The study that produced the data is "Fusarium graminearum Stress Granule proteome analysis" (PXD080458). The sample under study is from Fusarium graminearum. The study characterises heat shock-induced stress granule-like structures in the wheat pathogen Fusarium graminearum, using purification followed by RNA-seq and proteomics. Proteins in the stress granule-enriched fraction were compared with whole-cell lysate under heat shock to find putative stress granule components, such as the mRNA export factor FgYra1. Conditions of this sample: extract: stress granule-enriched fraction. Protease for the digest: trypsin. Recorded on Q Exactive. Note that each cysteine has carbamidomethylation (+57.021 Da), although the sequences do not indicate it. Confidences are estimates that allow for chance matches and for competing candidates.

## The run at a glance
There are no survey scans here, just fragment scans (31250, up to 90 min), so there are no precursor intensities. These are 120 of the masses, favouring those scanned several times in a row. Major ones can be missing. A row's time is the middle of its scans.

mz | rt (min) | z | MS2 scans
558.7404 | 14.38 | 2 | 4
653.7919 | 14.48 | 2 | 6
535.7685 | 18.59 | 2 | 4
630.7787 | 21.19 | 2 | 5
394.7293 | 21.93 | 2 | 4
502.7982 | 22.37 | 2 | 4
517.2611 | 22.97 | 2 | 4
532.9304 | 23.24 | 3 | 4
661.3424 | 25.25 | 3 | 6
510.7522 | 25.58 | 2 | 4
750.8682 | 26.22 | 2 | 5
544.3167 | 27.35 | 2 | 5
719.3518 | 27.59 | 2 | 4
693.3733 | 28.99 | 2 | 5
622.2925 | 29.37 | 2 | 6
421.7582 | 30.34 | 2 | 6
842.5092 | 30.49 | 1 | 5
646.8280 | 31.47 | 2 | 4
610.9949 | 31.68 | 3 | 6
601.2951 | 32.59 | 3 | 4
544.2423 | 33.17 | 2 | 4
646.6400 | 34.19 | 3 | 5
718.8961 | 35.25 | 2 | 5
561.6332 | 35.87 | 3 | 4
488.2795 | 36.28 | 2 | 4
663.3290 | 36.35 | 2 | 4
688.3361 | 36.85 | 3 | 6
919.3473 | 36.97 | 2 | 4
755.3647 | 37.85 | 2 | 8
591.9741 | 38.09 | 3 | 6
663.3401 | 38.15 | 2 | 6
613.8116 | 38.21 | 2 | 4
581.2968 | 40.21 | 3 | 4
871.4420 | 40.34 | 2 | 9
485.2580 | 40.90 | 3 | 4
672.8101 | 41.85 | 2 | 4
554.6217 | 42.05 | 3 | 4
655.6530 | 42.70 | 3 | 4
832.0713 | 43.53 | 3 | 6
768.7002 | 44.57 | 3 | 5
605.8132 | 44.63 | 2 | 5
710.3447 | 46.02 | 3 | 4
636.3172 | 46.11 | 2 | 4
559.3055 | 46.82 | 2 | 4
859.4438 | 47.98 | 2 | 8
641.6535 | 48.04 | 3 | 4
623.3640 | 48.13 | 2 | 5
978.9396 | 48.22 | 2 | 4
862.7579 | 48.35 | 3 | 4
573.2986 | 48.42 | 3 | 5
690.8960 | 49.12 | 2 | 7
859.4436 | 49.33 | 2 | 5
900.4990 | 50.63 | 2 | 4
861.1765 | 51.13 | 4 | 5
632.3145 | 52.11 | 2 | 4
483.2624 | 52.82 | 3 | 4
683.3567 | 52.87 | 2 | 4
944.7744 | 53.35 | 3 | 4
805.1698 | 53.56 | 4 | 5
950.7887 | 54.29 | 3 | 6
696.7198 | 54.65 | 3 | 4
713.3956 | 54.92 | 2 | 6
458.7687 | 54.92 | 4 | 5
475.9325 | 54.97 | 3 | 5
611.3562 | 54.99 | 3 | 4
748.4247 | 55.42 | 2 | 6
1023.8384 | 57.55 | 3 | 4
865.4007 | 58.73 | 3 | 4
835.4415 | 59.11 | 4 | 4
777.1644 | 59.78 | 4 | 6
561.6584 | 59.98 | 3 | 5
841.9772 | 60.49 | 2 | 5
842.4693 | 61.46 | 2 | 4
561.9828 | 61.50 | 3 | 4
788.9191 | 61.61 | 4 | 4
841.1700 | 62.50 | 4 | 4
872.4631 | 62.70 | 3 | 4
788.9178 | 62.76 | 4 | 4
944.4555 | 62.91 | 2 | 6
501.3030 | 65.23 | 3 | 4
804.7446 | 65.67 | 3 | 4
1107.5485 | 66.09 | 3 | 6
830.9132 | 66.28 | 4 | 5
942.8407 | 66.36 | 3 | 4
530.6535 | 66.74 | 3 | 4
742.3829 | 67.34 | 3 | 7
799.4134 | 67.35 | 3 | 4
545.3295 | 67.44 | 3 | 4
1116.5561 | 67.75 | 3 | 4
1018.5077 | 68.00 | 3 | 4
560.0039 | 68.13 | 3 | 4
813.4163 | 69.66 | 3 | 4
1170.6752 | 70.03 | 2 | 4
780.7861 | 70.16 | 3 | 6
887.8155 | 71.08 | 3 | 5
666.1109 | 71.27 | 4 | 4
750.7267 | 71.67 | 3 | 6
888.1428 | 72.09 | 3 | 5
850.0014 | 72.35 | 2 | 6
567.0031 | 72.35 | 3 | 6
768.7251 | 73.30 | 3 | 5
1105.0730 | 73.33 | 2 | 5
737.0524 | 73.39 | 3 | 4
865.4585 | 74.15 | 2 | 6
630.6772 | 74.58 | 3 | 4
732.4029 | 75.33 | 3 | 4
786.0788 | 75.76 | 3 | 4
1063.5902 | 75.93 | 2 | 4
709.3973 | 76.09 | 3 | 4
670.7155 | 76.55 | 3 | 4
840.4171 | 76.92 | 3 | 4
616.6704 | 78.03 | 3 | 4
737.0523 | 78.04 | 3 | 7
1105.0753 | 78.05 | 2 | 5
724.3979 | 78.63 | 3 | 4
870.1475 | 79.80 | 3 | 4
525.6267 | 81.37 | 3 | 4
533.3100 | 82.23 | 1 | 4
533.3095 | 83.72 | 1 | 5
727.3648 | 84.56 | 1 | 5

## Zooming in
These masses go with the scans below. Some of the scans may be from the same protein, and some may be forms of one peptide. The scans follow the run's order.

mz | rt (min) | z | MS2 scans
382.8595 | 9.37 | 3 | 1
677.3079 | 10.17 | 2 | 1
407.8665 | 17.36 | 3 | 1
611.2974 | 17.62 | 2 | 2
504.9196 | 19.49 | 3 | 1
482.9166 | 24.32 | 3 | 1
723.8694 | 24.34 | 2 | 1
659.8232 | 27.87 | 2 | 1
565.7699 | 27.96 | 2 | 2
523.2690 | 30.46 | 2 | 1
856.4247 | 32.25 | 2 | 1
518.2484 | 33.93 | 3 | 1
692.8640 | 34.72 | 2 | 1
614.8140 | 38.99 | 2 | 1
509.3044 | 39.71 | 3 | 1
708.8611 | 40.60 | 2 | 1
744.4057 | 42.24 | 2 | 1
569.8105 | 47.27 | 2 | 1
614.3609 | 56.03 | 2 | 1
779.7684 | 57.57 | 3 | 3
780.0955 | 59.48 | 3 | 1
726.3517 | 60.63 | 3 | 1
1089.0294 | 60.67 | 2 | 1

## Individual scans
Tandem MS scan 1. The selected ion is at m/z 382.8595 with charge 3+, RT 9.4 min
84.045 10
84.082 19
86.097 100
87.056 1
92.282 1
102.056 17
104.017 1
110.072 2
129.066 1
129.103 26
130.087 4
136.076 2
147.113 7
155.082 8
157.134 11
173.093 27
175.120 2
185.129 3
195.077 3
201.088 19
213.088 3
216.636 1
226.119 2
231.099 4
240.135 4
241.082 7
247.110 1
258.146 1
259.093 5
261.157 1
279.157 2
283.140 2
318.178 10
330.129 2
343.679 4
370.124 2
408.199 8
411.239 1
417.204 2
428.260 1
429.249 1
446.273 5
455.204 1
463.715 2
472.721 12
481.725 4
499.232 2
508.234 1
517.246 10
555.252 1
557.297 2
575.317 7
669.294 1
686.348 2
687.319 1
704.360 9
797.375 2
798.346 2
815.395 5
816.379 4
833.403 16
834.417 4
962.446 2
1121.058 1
Leading candidate: IAEEEEKGNK
Chance of being right: 99%
Source protein: Large ribosomal subunit protein mL67 (MDCFG202_LOCUS475887, A0A2H3HAZ9, Gibberella zeae)
Assignments: 84.045 Imm-E-H2O; 84.082 Imm-K-NH3; 86.097 Imm-L/I; 87.056 Imm-N; 102.056 Imm-E; 129.103 y1-H2O; 130.087 y1-NH3; 147.113 y1; 157.134 a2; 173.093 internal AE-CO; 185.129 b2; 201.088 internal AE; 231.099 internal EE-CO; 240.135 internal EK-H2O; 241.082 internal EE-H2O; 258.146 internal EK; 259.093 internal EE; 261.157 y2; 279.157 y5-H2O²⁺; 318.178 y3; 330.129 internal AEE; 343.679 y6-H2O²⁺; 408.199 y7-H2O²⁺; 417.204 y7²⁺; 428.260 y4-H2O; 429.249 y4-NH3; 446.273 y4; 472.721 y8-H2O²⁺; 481.725 y8²⁺; 517.246 y9²⁺; 575.317 y5; 686.348 y6-H2O; 704.360 y6; 815.395 y7-H2O; 816.379 y7-NH3; 833.403 y7; 962.446 y8

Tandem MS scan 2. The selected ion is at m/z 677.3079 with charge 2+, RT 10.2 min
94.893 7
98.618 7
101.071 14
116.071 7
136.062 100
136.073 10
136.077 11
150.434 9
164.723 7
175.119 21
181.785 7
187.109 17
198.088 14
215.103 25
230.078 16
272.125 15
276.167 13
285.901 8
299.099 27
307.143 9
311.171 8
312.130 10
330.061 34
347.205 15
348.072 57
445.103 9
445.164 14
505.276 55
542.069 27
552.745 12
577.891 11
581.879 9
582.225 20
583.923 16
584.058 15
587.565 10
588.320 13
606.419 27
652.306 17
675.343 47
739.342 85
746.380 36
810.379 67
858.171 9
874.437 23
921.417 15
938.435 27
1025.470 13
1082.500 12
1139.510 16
Leading candidate: VDGGSQASM(ox)GTATR
Chance of being right: 99%
Source protein: Uncharacterized protein (FUG_LOCUS580664, A0A2H3FUB6, Gibberella zeae)
Assignments: 101.071 Imm-Q; 175.119 y1; 187.109 a2; 215.103 b2; 230.078 internal DGG; 272.125 b3; 276.167 y2; 347.205 y3; 505.276 y5; 652.306 y6; 675.343 y7-CH4SO; 739.342 y7; 746.380 y8-CH4SO; 810.379 y8; 874.437 y9-CH4SO; 921.417 y9-NH3; 938.435 y9; 1025.470 y10; 1082.500 y11; 1139.510 y12

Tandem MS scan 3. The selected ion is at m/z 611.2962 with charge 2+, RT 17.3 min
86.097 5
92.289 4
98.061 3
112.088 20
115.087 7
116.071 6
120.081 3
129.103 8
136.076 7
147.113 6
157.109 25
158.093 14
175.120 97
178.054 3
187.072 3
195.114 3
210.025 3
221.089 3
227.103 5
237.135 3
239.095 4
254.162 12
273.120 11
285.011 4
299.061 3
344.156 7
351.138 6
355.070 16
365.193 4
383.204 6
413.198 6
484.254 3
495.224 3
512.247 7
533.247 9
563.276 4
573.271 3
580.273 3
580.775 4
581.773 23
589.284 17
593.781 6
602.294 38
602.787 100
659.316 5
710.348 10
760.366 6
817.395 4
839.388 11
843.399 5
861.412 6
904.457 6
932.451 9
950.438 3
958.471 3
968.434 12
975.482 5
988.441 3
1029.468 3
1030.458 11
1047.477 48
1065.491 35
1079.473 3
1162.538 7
Leading candidate: RPEEFTTADR
Chance of being right: 99%
Source protein: Large ribosomal subunit protein mL67 (MDCFG202_LOCUS475887, A0A2H3HAZ9, Gibberella zeae)
Assignments: 112.088 Imm-R-NH3; 120.081 Imm-F; 157.109 y1-H2O; 158.093 y1-NH3; 175.120 y1; 187.072 internal AD; 227.103 internal PE; 237.135 b2-NH3; 254.162 b2; 273.120 y2-NH3; 344.156 y3-NH3; 365.193 b3-H2O; 383.204 b3; 484.254 a4; 495.224 b4-NH3; 512.247 b4; 533.247 y9²⁺; 563.276 y5; 602.294 prec-H2O²⁺; 602.787 prec-NH3²⁺; 659.316 b5; 710.348 y6; 760.366 b6; 839.388 y7; 843.399 b7-H2O; 861.412 b7; 904.457 a8; 932.451 b8; 968.434 y8; 1029.468 b9-H2O; 1030.458 b9-NH3; 1047.477 b9; 1065.491 y9

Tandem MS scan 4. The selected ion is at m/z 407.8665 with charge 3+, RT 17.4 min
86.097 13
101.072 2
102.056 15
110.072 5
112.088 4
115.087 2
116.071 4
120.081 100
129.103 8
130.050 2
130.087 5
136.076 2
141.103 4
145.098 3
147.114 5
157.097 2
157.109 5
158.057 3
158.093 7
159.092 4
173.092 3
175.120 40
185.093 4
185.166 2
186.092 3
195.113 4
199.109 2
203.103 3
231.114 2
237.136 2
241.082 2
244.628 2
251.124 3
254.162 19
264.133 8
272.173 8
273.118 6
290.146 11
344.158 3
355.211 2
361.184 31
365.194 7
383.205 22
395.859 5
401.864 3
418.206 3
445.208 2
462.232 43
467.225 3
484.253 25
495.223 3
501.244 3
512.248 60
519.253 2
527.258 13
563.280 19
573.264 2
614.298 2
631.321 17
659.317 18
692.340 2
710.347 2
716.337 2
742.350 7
Same neutral mass as scan 3, at another charge and at about the same time. The peaks in common include that scan's b2, b3, b4, b5, y1, y5 and y6.
Leading candidate: RPEEFTTADR
Chance of being right: 99%
Source protein: Large ribosomal subunit protein mL67 (MDCFG202_LOCUS475887, A0A2H3HAZ9, Gibberella zeae)
Assignments: 102.056 Imm-E; 112.088 Imm-R-NH3; 120.081 Imm-F; 145.098 internal TA-CO; 157.109 y1-H2O; 158.093 y1-NH3; 173.092 internal TA; 175.120 y1; 185.093 internal TT-H2O; 203.103 internal TT; 237.136 b2-NH3; 254.162 b2; 273.118 y2-NH3; 290.146 y2; 344.158 y3-NH3; 355.211 a3; 361.184 y3; 365.194 b3-H2O; 383.205 b3; 401.864 prec-H2O³⁺; 445.208 y4-NH3; 462.232 y4; 484.253 a4; 495.223 b4-NH3; 512.248 b4; 563.280 y5; 631.321 a5; 659.317 b5; 692.340 y6-H2O; 710.347 y6; 742.350 b6-H2O

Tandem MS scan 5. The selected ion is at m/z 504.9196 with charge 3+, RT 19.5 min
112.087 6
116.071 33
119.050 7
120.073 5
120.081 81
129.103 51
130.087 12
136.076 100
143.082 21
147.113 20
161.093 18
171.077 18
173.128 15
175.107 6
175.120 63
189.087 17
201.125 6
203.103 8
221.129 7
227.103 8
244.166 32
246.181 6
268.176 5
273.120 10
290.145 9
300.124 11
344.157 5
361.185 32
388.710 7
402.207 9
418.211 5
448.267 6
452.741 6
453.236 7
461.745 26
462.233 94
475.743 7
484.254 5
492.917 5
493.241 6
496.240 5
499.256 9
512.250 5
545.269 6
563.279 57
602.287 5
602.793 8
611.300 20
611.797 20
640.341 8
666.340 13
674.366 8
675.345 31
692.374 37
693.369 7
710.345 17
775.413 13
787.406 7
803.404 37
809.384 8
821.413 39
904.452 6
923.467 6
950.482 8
Compared with scan 3, the neutral mass is about 291.16 Da heavier. The peaks in common include scan 3's y1, y5 and y6. Shifted by that mass: that scan's b3 to 674.366 (b5 here), b4 to 803.404 (b6 here), b5 to 950.482 (b7 here).
Leading candidate: YKRPEEFTTADR
Chance of being right: 99%
Source protein: Large ribosomal subunit protein mL67 (MDCFG202_LOCUS475887, A0A2H3HAZ9, Gibberella zeae)
Assignments: 112.087 Imm-R-NH3; 120.081 Imm-F; 136.076 Imm-Y; 175.107 internal TT-CO; 175.120 y1; 203.103 internal TT; 227.103 internal PE; 273.120 y2-NH3; 290.145 y2; 344.157 y3-NH3; 361.185 y3; 402.207 b6²⁺; 448.267 b3; 462.233 y4; 475.743 b7²⁺; 512.250 internal RPEE; 545.269 y5-H2O; 563.279 y5; 602.287 y10-H2O²⁺; 602.793 y10-NH3²⁺; 611.300 y10²⁺; 611.797 y10²⁺ 13C; 666.340 y11-H2O²⁺; 674.366 b5; 675.345 y11²⁺; 710.345 y6; 775.413 a6; 803.404 b6; 950.482 b7

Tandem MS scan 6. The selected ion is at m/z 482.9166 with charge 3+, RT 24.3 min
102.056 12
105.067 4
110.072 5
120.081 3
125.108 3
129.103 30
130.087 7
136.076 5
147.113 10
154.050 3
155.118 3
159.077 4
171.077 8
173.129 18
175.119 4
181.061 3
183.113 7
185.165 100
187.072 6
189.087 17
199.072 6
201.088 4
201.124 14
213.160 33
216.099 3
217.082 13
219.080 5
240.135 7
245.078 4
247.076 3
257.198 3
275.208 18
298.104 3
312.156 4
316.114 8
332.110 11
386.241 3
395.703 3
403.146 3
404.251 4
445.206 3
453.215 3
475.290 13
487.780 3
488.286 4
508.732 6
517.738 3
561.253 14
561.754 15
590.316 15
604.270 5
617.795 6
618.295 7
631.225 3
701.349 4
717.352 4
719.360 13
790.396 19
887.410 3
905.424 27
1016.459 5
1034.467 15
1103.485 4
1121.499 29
Leading candidate: IVLSEDAEDAEKK
Chance of being right: 99%
Source protein: Large ribosomal subunit protein mL67 (MDCFG202_LOCUS475887, A0A2H3HAZ9, Gibberella zeae)
Assignments: 102.056 Imm-E; 129.103 y1-H2O; 130.087 y1-NH3; 147.113 y1; 159.077 internal DA-CO; 173.129 internal LS-CO; 183.113 internal LS-H2O; 185.165 a2; 187.072 internal DA; 189.087 internal SE-CO; 199.072 internal SE-H2O; 201.088 internal AE; 201.124 internal LS; 213.160 b2; 217.082 internal SE; 245.078 internal ED; 257.198 y2-H2O; 275.208 y2; 298.104 internal EDA-H2O; 316.114 internal EDA; 332.110 internal SED; 386.241 y3-H2O; 395.703 y7²⁺; 403.146 internal SEDA; 404.251 y3; 453.215 y8²⁺; 475.290 y4; 508.732 y9-H2O²⁺; 517.738 y9²⁺; 561.253 y10²⁺; 561.754 y10²⁺ 13C; 590.316 y5; 617.795 y11²⁺; 618.295 y11²⁺ 13C; 701.349 y6-H2O; 719.360 y6; 790.396 y7; 887.410 y8-H2O; 905.424 y8; 1016.459 y9-H2O; 1034.467 y9; 1103.485 y10-H2O; 1121.499 y10

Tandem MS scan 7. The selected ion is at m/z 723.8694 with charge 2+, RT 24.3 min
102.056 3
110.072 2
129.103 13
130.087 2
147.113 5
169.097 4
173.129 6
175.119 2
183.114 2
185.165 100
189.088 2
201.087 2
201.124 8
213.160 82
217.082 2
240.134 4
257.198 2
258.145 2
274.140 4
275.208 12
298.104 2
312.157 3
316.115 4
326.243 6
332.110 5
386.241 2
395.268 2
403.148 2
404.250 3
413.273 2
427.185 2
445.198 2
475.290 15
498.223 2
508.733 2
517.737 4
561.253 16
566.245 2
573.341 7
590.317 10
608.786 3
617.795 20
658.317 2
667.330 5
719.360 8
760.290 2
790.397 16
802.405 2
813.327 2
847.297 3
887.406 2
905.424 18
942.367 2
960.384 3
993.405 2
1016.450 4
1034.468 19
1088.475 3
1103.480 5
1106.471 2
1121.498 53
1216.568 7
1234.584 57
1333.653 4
The same neutral mass as scan 6, at another charge and at about the same time. Shared peaks include scan 6's y6, y7, y8, y9, y9²⁺, y10, y10²⁺ and y11²⁺.
Leading candidate: IVLSEDAEDAEKK
Chance of being right: 99%
Source protein: Large ribosomal subunit protein mL67 (MDCFG202_LOCUS475887, A0A2H3HAZ9, Gibberella zeae)
Assignments: 102.056 Imm-E; 129.103 y1-H2O; 130.087 y1-NH3; 147.113 y1; 173.129 internal LS-CO; 183.114 internal LS-H2O; 185.165 a2; 189.088 internal SE-CO; 201.087 internal AE; 201.124 internal LS; 213.160 b2; 217.082 internal SE; 240.134 internal EK-H2O; 257.198 y2-H2O; 258.145 internal EK; 275.208 y2; 298.104 internal EDA-H2O; 316.115 internal EDA; 326.243 b3; 332.110 internal SED; 386.241 y3-H2O; 395.268 b4-H2O; 403.148 internal SEDA; 404.250 y3; 413.273 b4; 445.198 internal LSED; 475.290 y4; 508.733 y9-H2O²⁺; 517.737 y9²⁺; 561.253 y10²⁺; 590.317 y5; 608.786 y11-H2O²⁺; 617.795 y11²⁺; 667.330 y12²⁺; 719.360 y6; 790.397 y7; 887.406 y8-H2O; 905.424 y8; 1016.450 y9-H2O; 1034.468 y9; 1103.480 y10-H2O; 1121.498 y10; 1216.568 y11-H2O; 1234.584 y11; 1333.653 y12

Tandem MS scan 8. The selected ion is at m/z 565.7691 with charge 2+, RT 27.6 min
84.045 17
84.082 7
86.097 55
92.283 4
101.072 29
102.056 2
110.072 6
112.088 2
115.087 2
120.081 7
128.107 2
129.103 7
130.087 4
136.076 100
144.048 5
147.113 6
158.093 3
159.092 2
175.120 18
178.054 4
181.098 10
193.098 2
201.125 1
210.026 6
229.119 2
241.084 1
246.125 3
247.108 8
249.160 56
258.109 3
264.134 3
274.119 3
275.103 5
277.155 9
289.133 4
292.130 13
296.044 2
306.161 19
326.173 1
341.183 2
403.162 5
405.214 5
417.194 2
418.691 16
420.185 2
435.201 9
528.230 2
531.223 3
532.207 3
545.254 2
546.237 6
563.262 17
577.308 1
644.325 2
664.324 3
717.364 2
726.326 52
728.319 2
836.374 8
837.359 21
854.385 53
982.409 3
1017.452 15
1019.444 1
Leading candidate: LYQYQEMR
Chance of being right: 99%
Source protein: GRAM domain-containing protein (FUG_LOCUS187999, A0A2H3FR44, Gibberella zeae)
Assignments: 84.045 Imm-E-H2O; 86.097 Imm-L/I; 101.072 Imm-Q; 102.056 Imm-E; 112.088 Imm-R-NH3; 136.076 Imm-Y; 158.093 y1-NH3; 175.120 y1; 249.160 a2; 258.109 internal QE; 264.134 internal YQ-CO; 277.155 b2; 289.133 y2-NH3; 292.130 internal YQ; 306.161 y2; 405.214 b3; 417.194 y3-H2O; 418.691 y6-H2O²⁺; 435.201 y3; 545.254 y4-H2O; 546.237 y4-NH3; 563.262 y4; 726.326 y5; 836.374 y6-H2O; 837.359 y6-NH3; 854.385 y6; 1017.452 y7

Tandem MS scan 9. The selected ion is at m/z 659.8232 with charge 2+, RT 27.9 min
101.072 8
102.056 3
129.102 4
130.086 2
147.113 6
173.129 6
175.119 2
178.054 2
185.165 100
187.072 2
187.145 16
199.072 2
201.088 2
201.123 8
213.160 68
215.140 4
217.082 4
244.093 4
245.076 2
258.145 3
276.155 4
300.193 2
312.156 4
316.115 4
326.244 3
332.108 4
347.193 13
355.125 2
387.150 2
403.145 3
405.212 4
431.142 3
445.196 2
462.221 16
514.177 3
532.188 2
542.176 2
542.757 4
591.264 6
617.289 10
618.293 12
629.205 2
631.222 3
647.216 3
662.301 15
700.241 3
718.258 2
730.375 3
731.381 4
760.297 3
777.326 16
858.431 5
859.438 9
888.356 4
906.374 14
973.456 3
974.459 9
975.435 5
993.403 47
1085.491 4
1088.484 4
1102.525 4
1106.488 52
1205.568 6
Relative to scan 7, this peptide measures about 128.09 Da lighter. Recurring here: scan 7's b2, b3 and y1. Moved by the same mass: scan 7's y3 to 276.155 (y2 here), y4 to 347.193 (y3 here), y5 to 462.221 (y4 here), y6 to 591.264 (y5 here), y7 to 662.301 (y6 here).
Leading candidate: IVLSEDAEDAEK
Chance of being right: 99%
Source protein: Large ribosomal subunit protein mL67 (MDCFG202_LOCUS475887, A0A2H3HAZ9, Gibberella zeae)
Assignments: 102.056 Imm-E; 129.102 y1-H2O; 130.086 y1-NH3; 147.113 y1; 173.129 internal LS-CO; 185.165 a2; 187.072 internal DA; 199.072 internal SE-H2O; 201.088 internal AE; 201.123 internal LS; 213.160 b2; 217.082 internal SE; 245.076 internal ED; 258.145 y2-H2O; 276.155 y2; 300.193 internal VLS; 316.115 internal EDA; 326.244 b3; 332.108 internal SED; 347.193 y3; 387.150 internal AEDA; 403.145 internal SEDA; 431.142 internal DAED; 445.196 y4-NH3; 462.221 y4; 591.264 y5; 662.301 y6; 760.297 y7-NH3; 777.326 y7; 888.356 y8-H2O; 906.374 y8; 993.403 y9; 1088.484 y10-H2O; 1106.488 y10

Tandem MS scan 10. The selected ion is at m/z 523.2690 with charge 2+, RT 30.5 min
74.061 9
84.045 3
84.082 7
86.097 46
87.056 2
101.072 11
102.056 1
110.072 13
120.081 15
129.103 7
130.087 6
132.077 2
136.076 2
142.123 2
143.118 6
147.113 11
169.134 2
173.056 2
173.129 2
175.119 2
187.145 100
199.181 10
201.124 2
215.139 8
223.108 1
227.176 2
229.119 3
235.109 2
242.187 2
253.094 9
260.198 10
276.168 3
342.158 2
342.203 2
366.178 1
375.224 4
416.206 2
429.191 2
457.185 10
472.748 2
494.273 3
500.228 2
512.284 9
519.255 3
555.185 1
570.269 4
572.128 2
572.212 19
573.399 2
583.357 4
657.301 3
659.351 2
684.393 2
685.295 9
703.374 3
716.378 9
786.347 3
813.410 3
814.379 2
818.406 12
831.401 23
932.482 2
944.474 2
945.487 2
Leading candidate: TLDGFHDLK
Chance of being right: 99%
Source protein: Large ribosomal subunit protein mL67 (MDCFG202_LOCUS475887, A0A2H3HAZ9, Gibberella zeae)
Assignments: 74.061 a1; 84.082 Imm-K-NH3; 86.097 Imm-L/I; 110.072 Imm-H; 120.081 Imm-F; 129.103 y1-H2O; 130.087 y1-NH3; 147.113 y1; 173.056 internal DG; 187.145 a2; 201.124 internal LD-CO; 215.139 b2; 229.119 internal LD; 242.187 y2-H2O; 253.094 internal HD; 260.198 y2; 342.158 internal GFH; 366.178 internal HDL; 375.224 y3; 416.206 y7²⁺; 457.185 internal DGFH; 472.748 y8²⁺; 494.273 y4-H2O; 512.284 y4; 659.351 y5; 716.378 y6; 786.347 b7; 814.379 y7-NH3; 831.401 y7
Probably mixed in: ILDAINETR [z=2] - 175.119 y1; 227.176 b2; 276.168 y2; 342.203 b3; 519.255 y4; 703.374 y6; 818.406 y7

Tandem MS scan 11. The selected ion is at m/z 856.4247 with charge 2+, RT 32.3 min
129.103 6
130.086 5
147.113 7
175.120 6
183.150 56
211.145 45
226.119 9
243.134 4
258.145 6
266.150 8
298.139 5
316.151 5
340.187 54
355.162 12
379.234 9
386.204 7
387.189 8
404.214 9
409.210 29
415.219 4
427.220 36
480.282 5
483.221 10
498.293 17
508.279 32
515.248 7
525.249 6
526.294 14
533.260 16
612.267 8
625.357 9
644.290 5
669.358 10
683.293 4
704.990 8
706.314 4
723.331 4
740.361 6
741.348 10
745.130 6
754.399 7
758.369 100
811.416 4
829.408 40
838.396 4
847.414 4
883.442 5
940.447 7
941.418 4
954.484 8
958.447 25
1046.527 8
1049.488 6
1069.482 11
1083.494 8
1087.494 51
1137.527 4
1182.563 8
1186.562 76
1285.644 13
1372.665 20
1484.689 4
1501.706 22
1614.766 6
Leading candidate: PLESVVEEAPQEQEK
Chance of being right: 99%
Source protein: Large ribosomal subunit protein mL67 (MDCFG202_LOCUS475887, A0A2H3HAZ9, Gibberella zeae)
Assignments: 129.103 y1-H2O; 130.086 y1-NH3; 147.113 y1; 183.150 a2; 211.145 b2; 226.119 internal PQ; 243.134 internal LE; 258.145 y2-H2O; 298.139 internal EAP; 316.151 internal ESV; 340.187 b3; 355.162 internal PQE; 386.204 y3-H2O; 387.189 y3-NH3; 404.214 y3; 409.210 b4-H2O; 415.219 internal ESVV; 427.220 b4; 483.221 internal PQEQ; 498.293 a5; 508.279 b5-H2O; 515.248 y4-H2O; 526.294 b5; 533.260 y4; 612.267 internal PQEQE; 625.357 b6; 644.290 y5-NH3; 740.361 y6-H2O; 741.348 y6-NH3; 754.399 b7; 758.369 y6; 829.408 y7; 847.414 prec-H2O²⁺; 883.442 b8; 940.447 y8-H2O; 941.418 y8-NH3; 954.484 b9; 958.447 y8; 1069.482 y9-H2O; 1087.494 y9; 1186.562 y10; 1372.665 y12; 1484.689 y13-NH3; 1501.706 y13

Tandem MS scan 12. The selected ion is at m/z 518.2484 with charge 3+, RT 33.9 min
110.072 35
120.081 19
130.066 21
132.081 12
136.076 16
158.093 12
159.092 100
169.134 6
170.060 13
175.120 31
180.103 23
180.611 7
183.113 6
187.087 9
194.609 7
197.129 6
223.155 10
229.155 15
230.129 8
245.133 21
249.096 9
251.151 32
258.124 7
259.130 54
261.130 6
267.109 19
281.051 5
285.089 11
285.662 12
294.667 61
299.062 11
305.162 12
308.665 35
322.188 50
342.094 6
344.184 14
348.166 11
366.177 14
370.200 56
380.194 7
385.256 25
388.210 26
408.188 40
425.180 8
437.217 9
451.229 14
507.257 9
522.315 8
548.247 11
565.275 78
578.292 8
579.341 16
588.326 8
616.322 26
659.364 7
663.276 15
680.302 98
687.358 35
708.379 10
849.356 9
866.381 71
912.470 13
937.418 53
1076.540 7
Leading candidate: HLHEVAWDNEFR
Chance of being right: 99%
Source protein: Large ribosomal subunit protein mL67 (MDCFG202_LOCUS475887, A0A2H3HAZ9, Gibberella zeae)
Assignments: 110.072 Imm-H; 120.081 Imm-F; 158.093 y1-NH3; 159.092 Imm-W; 175.120 y1; 194.609 b3²⁺; 223.155 a2; 230.129 internal AW-CO; 251.151 b2; 258.124 internal AW; 259.130 b4²⁺; 267.109 internal HE; 305.162 y2-NH3; 308.665 b5²⁺; 322.188 y2; 344.184 b6²⁺; 348.166 internal HEV-H2O; 366.177 internal HEV; 370.200 b3-H2O; 380.194 internal LHE; 388.210 b3; 425.180 y6-NH3²⁺; 437.217 internal HEVA; 451.229 y3; 548.247 y4-NH3; 565.275 y4; 588.326 a5; 616.322 b5; 659.364 a6; 663.276 y5-NH3; 680.302 y5; 687.358 b6; 849.356 y6-NH3; 866.381 y6; 937.418 y7
Probably mixed in: IM(ox)TDYGFEGHPLR [z=3] - 261.130 b2; 385.256 y3; 522.315 y4; 579.341 y5; 708.379 y6; 912.470 y8

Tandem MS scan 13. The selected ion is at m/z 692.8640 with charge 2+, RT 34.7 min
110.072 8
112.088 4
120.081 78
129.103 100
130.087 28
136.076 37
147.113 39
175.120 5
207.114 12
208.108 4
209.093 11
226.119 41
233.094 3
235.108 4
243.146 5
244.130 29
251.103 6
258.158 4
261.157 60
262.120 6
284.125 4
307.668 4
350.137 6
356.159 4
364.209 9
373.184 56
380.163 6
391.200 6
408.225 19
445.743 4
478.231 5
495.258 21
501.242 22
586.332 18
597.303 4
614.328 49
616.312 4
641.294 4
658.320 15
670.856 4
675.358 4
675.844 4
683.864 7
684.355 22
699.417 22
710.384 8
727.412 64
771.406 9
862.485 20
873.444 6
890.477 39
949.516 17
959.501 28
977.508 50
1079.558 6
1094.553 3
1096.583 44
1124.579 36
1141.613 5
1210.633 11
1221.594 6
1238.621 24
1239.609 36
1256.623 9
Leading candidate: RTDQIIYSFNK
Chance of being right: 99%
Source protein: Large ribosomal subunit protein mL67 (MDCFG202_LOCUS475887, A0A2H3HAZ9, Gibberella zeae)
Assignments: 112.088 Imm-R-NH3; 120.081 Imm-F; 129.103 y1-H2O; 130.087 y1-NH3; 136.076 Imm-Y; 147.113 y1; 207.114 internal SF-CO; 233.094 internal YS-H2O; 235.108 internal SF; 243.146 y2-H2O; 244.130 y2-NH3; 251.103 internal YS; 258.158 b2; 261.157 y2; 262.120 internal FN; 307.668 b5²⁺; 356.159 b3-NH3; 364.209 b6²⁺; 373.184 b3; 391.200 y3-NH3; 408.225 y3; 445.743 b7²⁺; 478.231 y4-NH3; 495.258 y4; 501.242 b4; 586.332 a5; 597.303 b5-NH3; 614.328 b5; 641.294 y5-NH3; 658.320 y5; 683.864 prec-H2O²⁺; 684.355 prec-NH3²⁺; 699.417 a6; 710.384 b6-NH3; 727.412 b6; 771.406 y6; 862.485 a7; 873.444 b7-NH3; 890.477 b7; 949.516 a8; 959.501 b8-H2O; 977.508 b8; 1096.583 a9; 1124.579 b9; 1210.633 a10; 1221.594 b10-NH3; 1238.621 b10

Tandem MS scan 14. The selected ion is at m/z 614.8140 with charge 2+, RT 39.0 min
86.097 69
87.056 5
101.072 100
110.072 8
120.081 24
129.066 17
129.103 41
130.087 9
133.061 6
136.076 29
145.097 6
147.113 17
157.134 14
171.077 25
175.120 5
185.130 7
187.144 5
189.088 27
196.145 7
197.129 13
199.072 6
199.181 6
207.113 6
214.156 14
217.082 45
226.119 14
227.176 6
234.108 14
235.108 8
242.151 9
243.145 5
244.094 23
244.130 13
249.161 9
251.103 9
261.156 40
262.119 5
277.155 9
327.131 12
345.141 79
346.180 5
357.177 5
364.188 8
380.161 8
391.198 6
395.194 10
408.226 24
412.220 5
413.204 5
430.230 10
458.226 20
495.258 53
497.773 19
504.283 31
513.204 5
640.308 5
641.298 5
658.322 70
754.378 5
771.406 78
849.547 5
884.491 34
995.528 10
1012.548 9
Relative to scan 13, this peptide measures about 156.10 Da lighter. Recurring here: scan 13's y1, y2, y3, y4, y5 and y6. Shifted by that mass: that scan's b3 to 217.082 (b2 here), b4 to 345.141 (b3 here), b5 to 458.226 (b4 here).
Leading candidate: TDQIIYSFNK
Chance of being right: 99%
Source protein: Large ribosomal subunit protein mL67 (MDCFG202_LOCUS475887, A0A2H3HAZ9, Gibberella zeae)
Assignments: 86.097 Imm-L/I; 87.056 Imm-N; 101.072 Imm-Q; 120.081 Imm-F; 129.103 y1-H2O; 130.087 y1-NH3; 136.076 Imm-Y; 147.113 y1; 189.088 a2; 199.072 b2-H2O; 199.181 internal II-CO; 207.113 internal SF-CO; 214.156 internal QI-CO; 217.082 b2; 227.176 internal II; 235.108 internal SF; 242.151 internal QI; 243.145 y2-H2O; 244.094 internal DQ; 244.130 y2-NH3; 249.161 internal IY-CO; 251.103 internal YS; 261.156 y2; 262.119 internal FN; 277.155 internal IY; 327.131 b3-H2O; 345.141 b3; 346.180 internal IYS-H2O; 357.177 internal DQI; 364.188 internal IYS; 391.198 y3-NH3; 408.226 y3; 430.230 a4; 458.226 b4; 495.258 y4; 497.773 y8-H2O²⁺; 640.308 y5-H2O; 641.298 y5-NH3; 658.322 y5; 754.378 y6-NH3; 771.406 y6; 884.491 y7; 995.528 y8-NH3; 1012.548 y8

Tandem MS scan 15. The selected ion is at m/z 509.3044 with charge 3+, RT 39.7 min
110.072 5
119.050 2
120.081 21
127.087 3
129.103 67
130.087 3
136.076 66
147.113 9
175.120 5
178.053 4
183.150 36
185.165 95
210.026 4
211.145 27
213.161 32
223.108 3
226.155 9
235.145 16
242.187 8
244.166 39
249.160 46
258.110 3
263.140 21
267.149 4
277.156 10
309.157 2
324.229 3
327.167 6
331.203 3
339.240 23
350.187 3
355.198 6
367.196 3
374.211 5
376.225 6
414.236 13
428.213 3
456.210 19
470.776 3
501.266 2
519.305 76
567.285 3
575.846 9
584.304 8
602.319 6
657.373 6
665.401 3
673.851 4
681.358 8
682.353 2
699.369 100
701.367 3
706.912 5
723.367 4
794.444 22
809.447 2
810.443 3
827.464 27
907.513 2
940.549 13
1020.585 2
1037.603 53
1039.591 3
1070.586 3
Leading candidate: IVYLPLKPTQEPK
Chance of being right: 99%
Source protein: GRAM domain-containing protein (FUG_LOCUS187999, A0A2H3FR44, Gibberella zeae)
Assignments: 129.103 y1-H2O; 130.087 y1-NH3; 136.076 Imm-Y; 147.113 y1; 183.150 internal LP-CO; 185.165 a2; 211.145 internal LP; 213.161 b2; 226.155 y2-H2O; 235.145 internal VY-CO; 242.187 internal LK; 244.166 y2; 249.160 internal YL-CO; 258.110 internal QE; 263.140 internal VY; 277.156 internal YL; 309.157 internal PTQ-H2O; 324.229 internal LPL; 327.167 internal PTQ; 339.240 internal PLK; 350.187 y6²⁺; 355.198 y3-H2O; 374.211 internal YLP; 376.225 b3; 414.236 y7²⁺; 456.210 internal PTQE; 470.776 y8²⁺; 501.266 y4; 519.305 y9²⁺; 575.846 y10²⁺; 584.304 y5-H2O; 602.319 y5; 657.373 y11²⁺; 665.401 internal PLKPTQ; 681.358 y6-H2O; 699.369 y6; 706.912 y12²⁺; 809.447 y7-H2O; 810.443 y7-NH3; 827.464 y7; 940.549 y8; 1037.603 y9

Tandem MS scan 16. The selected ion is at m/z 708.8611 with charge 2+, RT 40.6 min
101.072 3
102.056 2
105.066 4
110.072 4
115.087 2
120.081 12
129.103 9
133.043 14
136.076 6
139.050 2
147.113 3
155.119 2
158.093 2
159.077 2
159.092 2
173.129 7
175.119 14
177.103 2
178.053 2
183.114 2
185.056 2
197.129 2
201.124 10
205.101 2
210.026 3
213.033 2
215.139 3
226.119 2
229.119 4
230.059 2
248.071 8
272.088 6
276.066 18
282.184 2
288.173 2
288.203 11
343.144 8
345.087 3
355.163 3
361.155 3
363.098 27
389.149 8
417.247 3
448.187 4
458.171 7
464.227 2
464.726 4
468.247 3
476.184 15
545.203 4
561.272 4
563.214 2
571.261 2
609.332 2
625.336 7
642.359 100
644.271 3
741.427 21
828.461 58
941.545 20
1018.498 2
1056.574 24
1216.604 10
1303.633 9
Leading candidate: ISCDLSVPQELR
Chance of being right: 99%
Source protein: GRAM domain-containing protein (FUG_LOCUS187999, A0A2H3FR44, Gibberella zeae)
Assignments: 101.072 Imm-Q; 102.056 Imm-E; 133.043 Imm-C(cam); 158.093 y1-NH3; 173.129 a2; 175.119 y1; 183.114 b2-H2O; 197.129 internal VP; 201.124 b2; 226.119 internal PQ; 229.119 internal DL; 230.059 internal SC-H2O; 248.071 internal SC; 276.066 internal CD; 288.203 y2; 343.144 b3-H2O; 345.087 internal SCD-H2O; 355.163 internal PQE; 361.155 b3; 363.098 internal SCD; 389.149 internal CDL; 417.247 y3; 448.187 a4; 458.171 b4-H2O; 468.247 internal PQEL; 476.184 b4; 571.261 b5-H2O; 625.336 y5-NH3; 642.359 y5; 741.427 y6; 828.461 y7; 941.545 y8; 1056.574 y9; 1216.604 y10; 1303.633 y11

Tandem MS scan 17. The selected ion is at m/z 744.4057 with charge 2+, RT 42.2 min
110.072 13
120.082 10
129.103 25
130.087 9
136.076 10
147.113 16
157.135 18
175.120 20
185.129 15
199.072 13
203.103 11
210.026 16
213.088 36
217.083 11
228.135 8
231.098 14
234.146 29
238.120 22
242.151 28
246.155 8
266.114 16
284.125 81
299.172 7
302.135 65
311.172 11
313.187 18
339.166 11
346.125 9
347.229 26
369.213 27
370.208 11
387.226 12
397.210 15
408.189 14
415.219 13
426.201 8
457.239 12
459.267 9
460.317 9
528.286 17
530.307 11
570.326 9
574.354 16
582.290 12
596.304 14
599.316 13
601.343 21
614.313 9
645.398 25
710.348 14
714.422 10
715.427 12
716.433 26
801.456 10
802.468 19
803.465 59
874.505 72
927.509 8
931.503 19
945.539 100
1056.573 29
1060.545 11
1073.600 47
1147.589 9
Leading candidate: ETALQAASAANIISK
Chance of being right: 99%
Source protein: Uncharacterized protein (FUG_LOCUS580664, A0A2H3FUB6, Gibberella zeae)
Assignments: 129.103 y1-H2O; 130.087 y1-NH3; 147.113 y1; 157.135 internal AL-CO; 185.129 internal AL; 203.103 a2; 213.088 b2-H2O; 228.135 internal NI; 231.098 b2; 234.146 y2; 242.151 internal LQ; 284.125 b3-H2O; 299.172 internal ANI; 302.135 b3; 313.187 internal ALQ; 347.229 y3; 370.208 internal AANI; 387.226 a4; 397.210 b4-H2O; 415.219 b4; 460.317 y4; 574.354 y5; 596.304 b6-H2O; 614.313 b6; 645.398 y6; 716.433 y7; 803.465 y8; 874.505 y9; 945.539 y10; 1056.573 y11-NH3; 1073.600 y11

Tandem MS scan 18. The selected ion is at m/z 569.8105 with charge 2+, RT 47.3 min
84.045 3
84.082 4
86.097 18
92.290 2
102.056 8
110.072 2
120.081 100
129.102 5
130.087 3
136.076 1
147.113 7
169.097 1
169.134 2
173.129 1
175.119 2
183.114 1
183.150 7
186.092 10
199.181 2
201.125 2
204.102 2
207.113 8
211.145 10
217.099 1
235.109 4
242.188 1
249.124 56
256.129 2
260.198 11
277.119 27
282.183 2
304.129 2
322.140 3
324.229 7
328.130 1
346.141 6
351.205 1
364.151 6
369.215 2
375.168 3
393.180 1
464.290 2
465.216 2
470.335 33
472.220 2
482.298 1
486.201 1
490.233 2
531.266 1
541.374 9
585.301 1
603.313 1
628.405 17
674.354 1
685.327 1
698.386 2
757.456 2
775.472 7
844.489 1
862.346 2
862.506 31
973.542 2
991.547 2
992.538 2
Leading candidate: FESFSAPILK
Chance of being right: 99%
Source protein: GRAM domain-containing protein (FUG_LOCUS187999, A0A2H3FR44, Gibberella zeae)
Assignments: 84.045 Imm-E-H2O; 84.082 Imm-K-NH3; 86.097 Imm-L/I; 102.056 Imm-E; 120.081 Imm-F; 129.102 y1-H2O; 130.087 y1-NH3; 147.113 y1; 169.097 internal AP; 183.150 internal PI-CO; 207.113 internal SF-CO; 211.145 internal PI; 217.099 internal SF-H2O; 235.109 internal SF; 242.188 y2-H2O; 249.124 a2; 256.129 internal SAP; 260.198 y2; 277.119 b2; 282.183 internal API; 304.129 internal SFS-H2O; 322.140 internal SFS; 324.229 internal PIL; 346.141 b3-H2O; 364.151 b3; 369.215 internal SAPI; 393.180 internal SFSA; 470.335 y4; 541.374 y5; 628.405 y6; 757.456 y7-H2O; 775.472 y7; 844.489 y8-H2O; 862.506 y8; 973.542 y9-H2O; 991.547 y9

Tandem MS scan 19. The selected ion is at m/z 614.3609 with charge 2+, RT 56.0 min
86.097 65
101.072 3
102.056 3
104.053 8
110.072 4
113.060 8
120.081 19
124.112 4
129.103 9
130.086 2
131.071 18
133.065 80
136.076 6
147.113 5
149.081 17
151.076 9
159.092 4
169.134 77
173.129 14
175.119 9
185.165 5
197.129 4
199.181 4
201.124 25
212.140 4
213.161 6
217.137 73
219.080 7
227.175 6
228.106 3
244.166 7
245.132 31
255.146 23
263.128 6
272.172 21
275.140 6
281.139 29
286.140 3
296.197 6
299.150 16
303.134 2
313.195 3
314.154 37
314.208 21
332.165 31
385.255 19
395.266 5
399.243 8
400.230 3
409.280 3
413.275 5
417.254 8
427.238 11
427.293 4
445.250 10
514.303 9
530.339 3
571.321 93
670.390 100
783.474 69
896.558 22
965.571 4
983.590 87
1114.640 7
Leading candidate: LMSLLVGEIPR
Chance of being right: 99%
Source protein: Uncharacterized protein (FUG_LOCUS580664, A0A2H3FUB6, Gibberella zeae)
Assignments: 86.097 Imm-L/I; 102.056 Imm-E; 104.053 Imm-M; 173.129 internal SL-CO; 175.119 y1; 185.165 internal LV-CO; 199.181 internal LL-CO; 201.124 internal SL; 213.161 internal LV; 217.137 a2; 219.080 internal MS; 227.175 internal LL; 245.132 b2; 255.146 y2-NH3; 272.172 y2; 286.140 internal VGE; 296.197 internal SLL-H2O; 314.154 b3-H2O; 314.208 internal SLL; 332.165 b3; 385.255 y3; 413.275 internal SLLV; 417.254 a4; 427.238 b4-H2O; 445.250 b4; 514.303 y4; 571.321 y5; 670.390 y6; 783.474 y7; 896.558 y8; 983.590 y9; 1114.640 y10

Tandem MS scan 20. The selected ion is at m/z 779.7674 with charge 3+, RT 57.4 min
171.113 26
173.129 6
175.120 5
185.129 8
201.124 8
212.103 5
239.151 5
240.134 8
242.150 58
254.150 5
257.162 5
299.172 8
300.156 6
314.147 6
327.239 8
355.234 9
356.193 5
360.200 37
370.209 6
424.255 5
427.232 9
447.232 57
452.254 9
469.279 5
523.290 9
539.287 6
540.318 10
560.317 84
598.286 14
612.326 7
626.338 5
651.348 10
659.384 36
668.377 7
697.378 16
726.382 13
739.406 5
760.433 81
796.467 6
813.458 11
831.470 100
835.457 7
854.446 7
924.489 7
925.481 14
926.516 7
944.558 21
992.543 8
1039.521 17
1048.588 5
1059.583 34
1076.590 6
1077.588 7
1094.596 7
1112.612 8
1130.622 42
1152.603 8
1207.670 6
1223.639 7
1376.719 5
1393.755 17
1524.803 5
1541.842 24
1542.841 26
Leading candidate: GIALNAQKPNSIADIATVLSGAGR
Chance of being right: 99%
Source protein: Large ribosomal subunit protein mL67 (MDCFG202_LOCUS475887, A0A2H3HAZ9, Gibberella zeae)
Assignments: 171.113 b2; 173.129 internal SI-CO; 175.120 y1; 185.129 internal IA; 201.124 internal SI; 212.103 internal PN; 242.150 b3; 257.162 internal QK; 299.172 internal ALN; 300.156 internal IAD; 314.147 internal NAQ; 327.239 a4; 355.234 b4; 360.200 y4; 370.209 internal ALNA; 427.232 internal LNAQ; 447.232 y5; 452.254 b5-NH3; 469.279 b5; 523.290 b6-NH3; 539.287 b11-NH3²⁺; 540.318 b6; 560.317 y6; 598.286 internal PNSIAD; 651.348 b7-NH3; 659.384 y7; 668.377 b7; 697.378 b14²⁺; 760.433 y8; 796.467 b8; 813.458 y9-H2O; 831.470 y9; 944.558 y10; 1048.588 y21²⁺; 1059.583 y11; 1076.590 b11-H2O; 1077.588 b11-H2O 13C; 1094.596 b11; 1112.612 y12-H2O; 1130.622 y12; 1376.719 b14-NH3; 1393.755 b14; 1524.803 y16-NH3; 1541.842 y16; 1542.841 y16 13C

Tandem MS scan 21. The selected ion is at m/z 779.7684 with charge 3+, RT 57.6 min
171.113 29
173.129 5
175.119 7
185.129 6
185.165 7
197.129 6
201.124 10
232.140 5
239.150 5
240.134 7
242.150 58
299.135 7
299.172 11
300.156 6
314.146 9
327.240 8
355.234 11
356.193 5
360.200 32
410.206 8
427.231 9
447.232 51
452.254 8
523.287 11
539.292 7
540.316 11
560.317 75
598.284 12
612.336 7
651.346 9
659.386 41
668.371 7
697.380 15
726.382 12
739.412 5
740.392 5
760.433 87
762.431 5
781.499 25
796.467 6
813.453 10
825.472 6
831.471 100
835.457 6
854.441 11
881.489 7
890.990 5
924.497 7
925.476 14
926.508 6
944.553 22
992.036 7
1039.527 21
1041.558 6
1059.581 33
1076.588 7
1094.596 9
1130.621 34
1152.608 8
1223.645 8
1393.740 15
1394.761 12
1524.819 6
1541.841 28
The same precursor as scan 20 and at about the same time. The peaks in common include that scan's y6, y7, y8, y9, y10, y11, y12 and y16.
Leading candidate: GIALNAQKPNSIADIATVLSGAGR
Chance of being right: 99%
Source protein: Large ribosomal subunit protein mL67 (MDCFG202_LOCUS475887, A0A2H3HAZ9, Gibberella zeae)
Assignments: 171.113 b2; 173.129 internal SI-CO; 175.119 y1; 185.129 internal IA; 201.124 internal SI; 232.140 y2; 242.150 b3; 299.135 internal PNS; 299.172 internal ALN; 300.156 internal IAD; 314.146 internal NAQ; 327.240 a4; 355.234 b4; 360.200 y4; 427.231 internal LNAQ; 447.232 y5; 452.254 b5-NH3; 523.287 b6-NH3; 539.292 b11-NH3²⁺; 540.316 b6; 560.317 y6; 598.284 internal PNSIAD; 651.346 b7-NH3; 659.386 y7; 668.371 b7; 697.380 b14²⁺; 760.433 y8; 796.467 b8; 813.453 y9-H2O; 831.471 y9; 890.990 y18-NH3²⁺; 926.508 y19-NH3²⁺; 944.553 y10; 992.036 y20²⁺; 1059.581 y11; 1076.588 b11-H2O; 1094.596 b11; 1130.621 y12; 1393.740 b14; 1541.841 y16

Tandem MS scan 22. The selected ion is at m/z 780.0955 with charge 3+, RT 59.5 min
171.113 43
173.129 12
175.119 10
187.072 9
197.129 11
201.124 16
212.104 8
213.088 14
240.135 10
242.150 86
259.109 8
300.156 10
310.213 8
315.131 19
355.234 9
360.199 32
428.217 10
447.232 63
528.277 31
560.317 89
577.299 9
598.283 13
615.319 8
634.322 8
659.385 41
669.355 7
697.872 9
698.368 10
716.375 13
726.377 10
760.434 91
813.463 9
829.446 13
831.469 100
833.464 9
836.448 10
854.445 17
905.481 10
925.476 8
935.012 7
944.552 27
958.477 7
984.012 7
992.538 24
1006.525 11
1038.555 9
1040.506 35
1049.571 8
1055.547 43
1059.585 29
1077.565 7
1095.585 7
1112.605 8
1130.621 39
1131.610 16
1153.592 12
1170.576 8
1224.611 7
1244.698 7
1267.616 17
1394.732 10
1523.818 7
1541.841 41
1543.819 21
Relative to scan 21, the neutral mass is about 0.98 Da heavier. Recurring here: that scan's y6, y7, y8, y9, y10, y11, y12 and y16. Moved by the same mass, divided by the ion's charge: scan 21's b7 to 669.355, b11 to 1095.585, b14 to 1394.732, b14²⁺ to 697.872, y20²⁺ to 992.538.
Leading candidate: GIALN(deam)AQKPNSIADIATVLSGAGR
Chance of being right: 98%
Source protein: Large ribosomal subunit protein mL67 (MDCFG202_LOCUS475887, A0A2H3HAZ9, Gibberella zeae)
Assignments: 171.113 b2; 173.129 internal SI-CO; 175.119 y1; 187.072 internal N(deam)A; 201.124 internal SI; 212.104 internal PN; 242.150 b3; 300.156 internal ALN(deam); 315.131 internal N(deam)AQ; 355.234 b4; 360.199 y4; 428.217 internal LN(deam)AQ; 447.232 y5; 560.317 y6; 598.283 internal PNSIAD; 659.385 y7; 669.355 b7; 697.872 b14²⁺; 698.368 b14²⁺ 13C; 760.434 y8; 813.463 y9-H2O; 831.469 y9; 935.012 y19²⁺; 944.552 y10; 984.012 y20-NH3²⁺; 992.538 y20²⁺; 1059.585 y11; 1077.565 b11-H2O; 1095.585 b11; 1112.605 y12-H2O; 1130.621 y12; 1394.732 b14; 1523.818 y16-H2O; 1541.841 y16

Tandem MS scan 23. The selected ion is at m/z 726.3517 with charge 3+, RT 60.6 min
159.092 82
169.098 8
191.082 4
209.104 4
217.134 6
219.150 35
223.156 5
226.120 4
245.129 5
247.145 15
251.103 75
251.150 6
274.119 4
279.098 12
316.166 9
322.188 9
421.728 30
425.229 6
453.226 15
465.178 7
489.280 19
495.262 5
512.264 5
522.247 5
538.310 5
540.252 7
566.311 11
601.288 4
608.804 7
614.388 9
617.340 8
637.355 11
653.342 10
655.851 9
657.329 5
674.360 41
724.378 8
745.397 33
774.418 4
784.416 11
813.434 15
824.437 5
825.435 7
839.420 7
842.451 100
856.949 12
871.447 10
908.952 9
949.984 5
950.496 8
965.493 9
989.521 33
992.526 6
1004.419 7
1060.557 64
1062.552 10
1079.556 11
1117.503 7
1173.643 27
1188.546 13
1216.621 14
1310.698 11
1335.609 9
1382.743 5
Leading candidate: DYWSPFAHIAFPAGQGSIGR
Chance of being right: 90%
Source protein: Large ribosomal subunit protein mL67 (MDCFG202_LOCUS475887, A0A2H3HAZ9, Gibberella zeae)
Assignments: 159.092 Imm-W; 169.098 internal PA; 209.104 internal AH; 217.134 internal PF-CO; 223.156 internal HI-CO; 226.120 internal PAG; 245.129 internal PF; 251.103 a2; 251.150 internal HI; 274.119 internal WS; 279.098 b2; 316.166 internal PFA; 322.188 internal AHI; 421.728 y9²⁺; 453.226 internal PFAH; 465.178 b3; 489.280 y5; 495.262 y10²⁺; 566.311 internal PFAHI; 617.340 y6; 655.851 y13²⁺; 657.329 y7-NH3; 674.360 y7; 745.397 y8; 813.434 y16²⁺; 824.437 y9-H2O; 842.451 y9; 856.949 y17²⁺; 949.984 y18²⁺; 989.521 y10; 1004.419 b8; 1060.557 y11; 1117.503 b9; 1173.643 y12; 1188.546 b10; 1310.698 y13; 1335.609 b11

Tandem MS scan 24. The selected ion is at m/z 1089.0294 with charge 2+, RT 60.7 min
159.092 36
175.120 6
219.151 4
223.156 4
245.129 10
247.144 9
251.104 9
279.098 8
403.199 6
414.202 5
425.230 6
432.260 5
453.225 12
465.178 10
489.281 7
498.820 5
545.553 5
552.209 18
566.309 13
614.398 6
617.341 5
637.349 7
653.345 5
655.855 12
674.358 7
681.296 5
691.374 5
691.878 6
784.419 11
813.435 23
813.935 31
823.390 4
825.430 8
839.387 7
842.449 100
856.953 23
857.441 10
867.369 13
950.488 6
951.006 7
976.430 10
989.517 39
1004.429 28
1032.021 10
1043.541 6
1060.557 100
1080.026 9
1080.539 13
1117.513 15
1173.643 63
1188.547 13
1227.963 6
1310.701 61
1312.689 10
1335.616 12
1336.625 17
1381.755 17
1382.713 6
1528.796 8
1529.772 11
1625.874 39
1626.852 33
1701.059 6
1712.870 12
The same neutral mass as scan 23, at another charge and at about the same time. Shared peaks include that scan's y9, y10, y11, y12, y13, y13²⁺, y16²⁺ and y17²⁺.
Leading candidate: DYWSPFAHIAFPAGQGSIGR
Chance of being right: 99%
Source protein: Large ribosomal subunit protein mL67 (MDCFG202_LOCUS475887, A0A2H3HAZ9, Gibberella zeae)
Assignments: 159.092 Imm-W; 175.120 y1; 245.129 internal PF; 251.104 a2; 279.098 b2; 403.199 internal SPFA; 432.260 y4; 453.225 internal PFAH; 465.178 b3; 489.281 y5; 552.209 b4; 566.309 internal PFAHI; 617.341 y6; 637.349 internal PFAHIA; 655.855 y13²⁺; 674.358 y7; 691.374 y14²⁺; 691.878 y14²⁺ 13C; 813.435 y16²⁺; 813.935 y16²⁺ 13C; 825.430 y9-NH3; 842.449 y9; 856.953 y17²⁺; 867.369 b7; 976.430 a8; 989.517 y10; 1004.429 b8; 1043.541 y11-NH3; 1060.557 y11; 1080.026 prec-H2O²⁺; 1080.539 prec-NH3²⁺; 1117.513 b9; 1173.643 y12; 1188.547 b10; 1310.701 y13; 1335.616 b11; 1336.625 b11 13C; 1381.755 y14; 1528.796 y15; 1625.874 y16; 1712.870 y17

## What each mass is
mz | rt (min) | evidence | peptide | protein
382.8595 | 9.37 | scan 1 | IAEEEEKGNK | Large ribosomal subunit protein mL67 (A0A2H3HAZ9)
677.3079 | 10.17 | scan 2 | VDGGSQASM(ox)GTATR | Uncharacterized protein (A0A2H3FUB6)
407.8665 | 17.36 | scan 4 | RPEEFTTADR | Large ribosomal subunit protein mL67 (A0A2H3HAZ9)
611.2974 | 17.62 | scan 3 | RPEEFTTADR | Large ribosomal subunit protein mL67 (A0A2H3HAZ9)
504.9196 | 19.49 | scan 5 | YKRPEEFTTADR | Large ribosomal subunit protein mL67 (A0A2H3HAZ9)
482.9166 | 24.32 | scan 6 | IVLSEDAEDAEKK | Large ribosomal subunit protein mL67 (A0A2H3HAZ9)
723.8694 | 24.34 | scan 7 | IVLSEDAEDAEKK | Large ribosomal subunit protein mL67 (A0A2H3HAZ9)
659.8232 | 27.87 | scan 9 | IVLSEDAEDAEK | Large ribosomal subunit protein mL67 (A0A2H3HAZ9)
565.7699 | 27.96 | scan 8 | LYQYQEMR | GRAM domain-containing protein (A0A2H3FR44)
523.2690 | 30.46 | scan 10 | TLDGFHDLK | Large ribosomal subunit protein mL67 (A0A2H3HAZ9)
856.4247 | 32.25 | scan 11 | PLESVVEEAPQEQEK | Large ribosomal subunit protein mL67 (A0A2H3HAZ9)
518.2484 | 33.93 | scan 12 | HLHEVAWDNEFR | Large ribosomal subunit protein mL67 (A0A2H3HAZ9)
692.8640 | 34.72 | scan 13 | RTDQIIYSFNK | Large ribosomal subunit protein mL67 (A0A2H3HAZ9)
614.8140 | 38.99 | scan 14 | TDQIIYSFNK | Large ribosomal subunit protein mL67 (A0A2H3HAZ9)
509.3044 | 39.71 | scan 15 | IVYLPLKPTQEPK | GRAM domain-containing protein (A0A2H3FR44)
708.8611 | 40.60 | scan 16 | ISCDLSVPQELR | GRAM domain-containing protein (A0A2H3FR44)
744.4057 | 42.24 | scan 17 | ETALQAASAANIISK | Uncharacterized protein (A0A2H3FUB6)
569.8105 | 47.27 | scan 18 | FESFSAPILK | GRAM domain-containing protein (A0A2H3FR44)
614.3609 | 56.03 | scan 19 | LMSLLVGEIPR | Uncharacterized protein (A0A2H3FUB6)
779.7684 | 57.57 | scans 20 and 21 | GIALNAQKPNSIADIATVLSGAGR | Large ribosomal subunit protein mL67 (A0A2H3HAZ9)
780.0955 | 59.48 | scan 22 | GIALN(deam)AQKPNSIADIATVLSGAGR | Large ribosomal subunit protein mL67 (A0A2H3HAZ9)
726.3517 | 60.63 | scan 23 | DYWSPFAHIAFPAGQGSIGR | Large ribosomal subunit protein mL67 (A0A2H3HAZ9)
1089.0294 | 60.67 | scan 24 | DYWSPFAHIAFPAGQGSIGR | Large ribosomal subunit protein mL67 (A0A2H3HAZ9)

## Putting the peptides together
- Scans 1, 3, 4, 5, 6, 7, 9, 10, 11, 12, 13, 14, 20, 21, 22, 23 and 24: 12 peptides of Large ribosomal subunit protein mL67 (MDCFG202_LOCUS475887, A0A2H3HAZ9, Gibberella zeae). These scans cover residues 51-70, 87-106, 117-140, 143-152, 164-187, 191-203 and 241-255 of its 256 residues.
- Scans 2, 17 and 19: 3 peptides of Uncharacterized protein (FUG_LOCUS580664, A0A2H3FUB6, Gibberella zeae). These scans cover residues 6-20, 142-155 and 270-280 of its 321 residues.
- Scans 8, 15, 16 and 18: 4 peptides of GRAM domain-containing protein (FUG_LOCUS187999, A0A2H3FR44, Gibberella zeae). These scans cover residues 50-61, 83-105 and 165-172 of its 255 residues.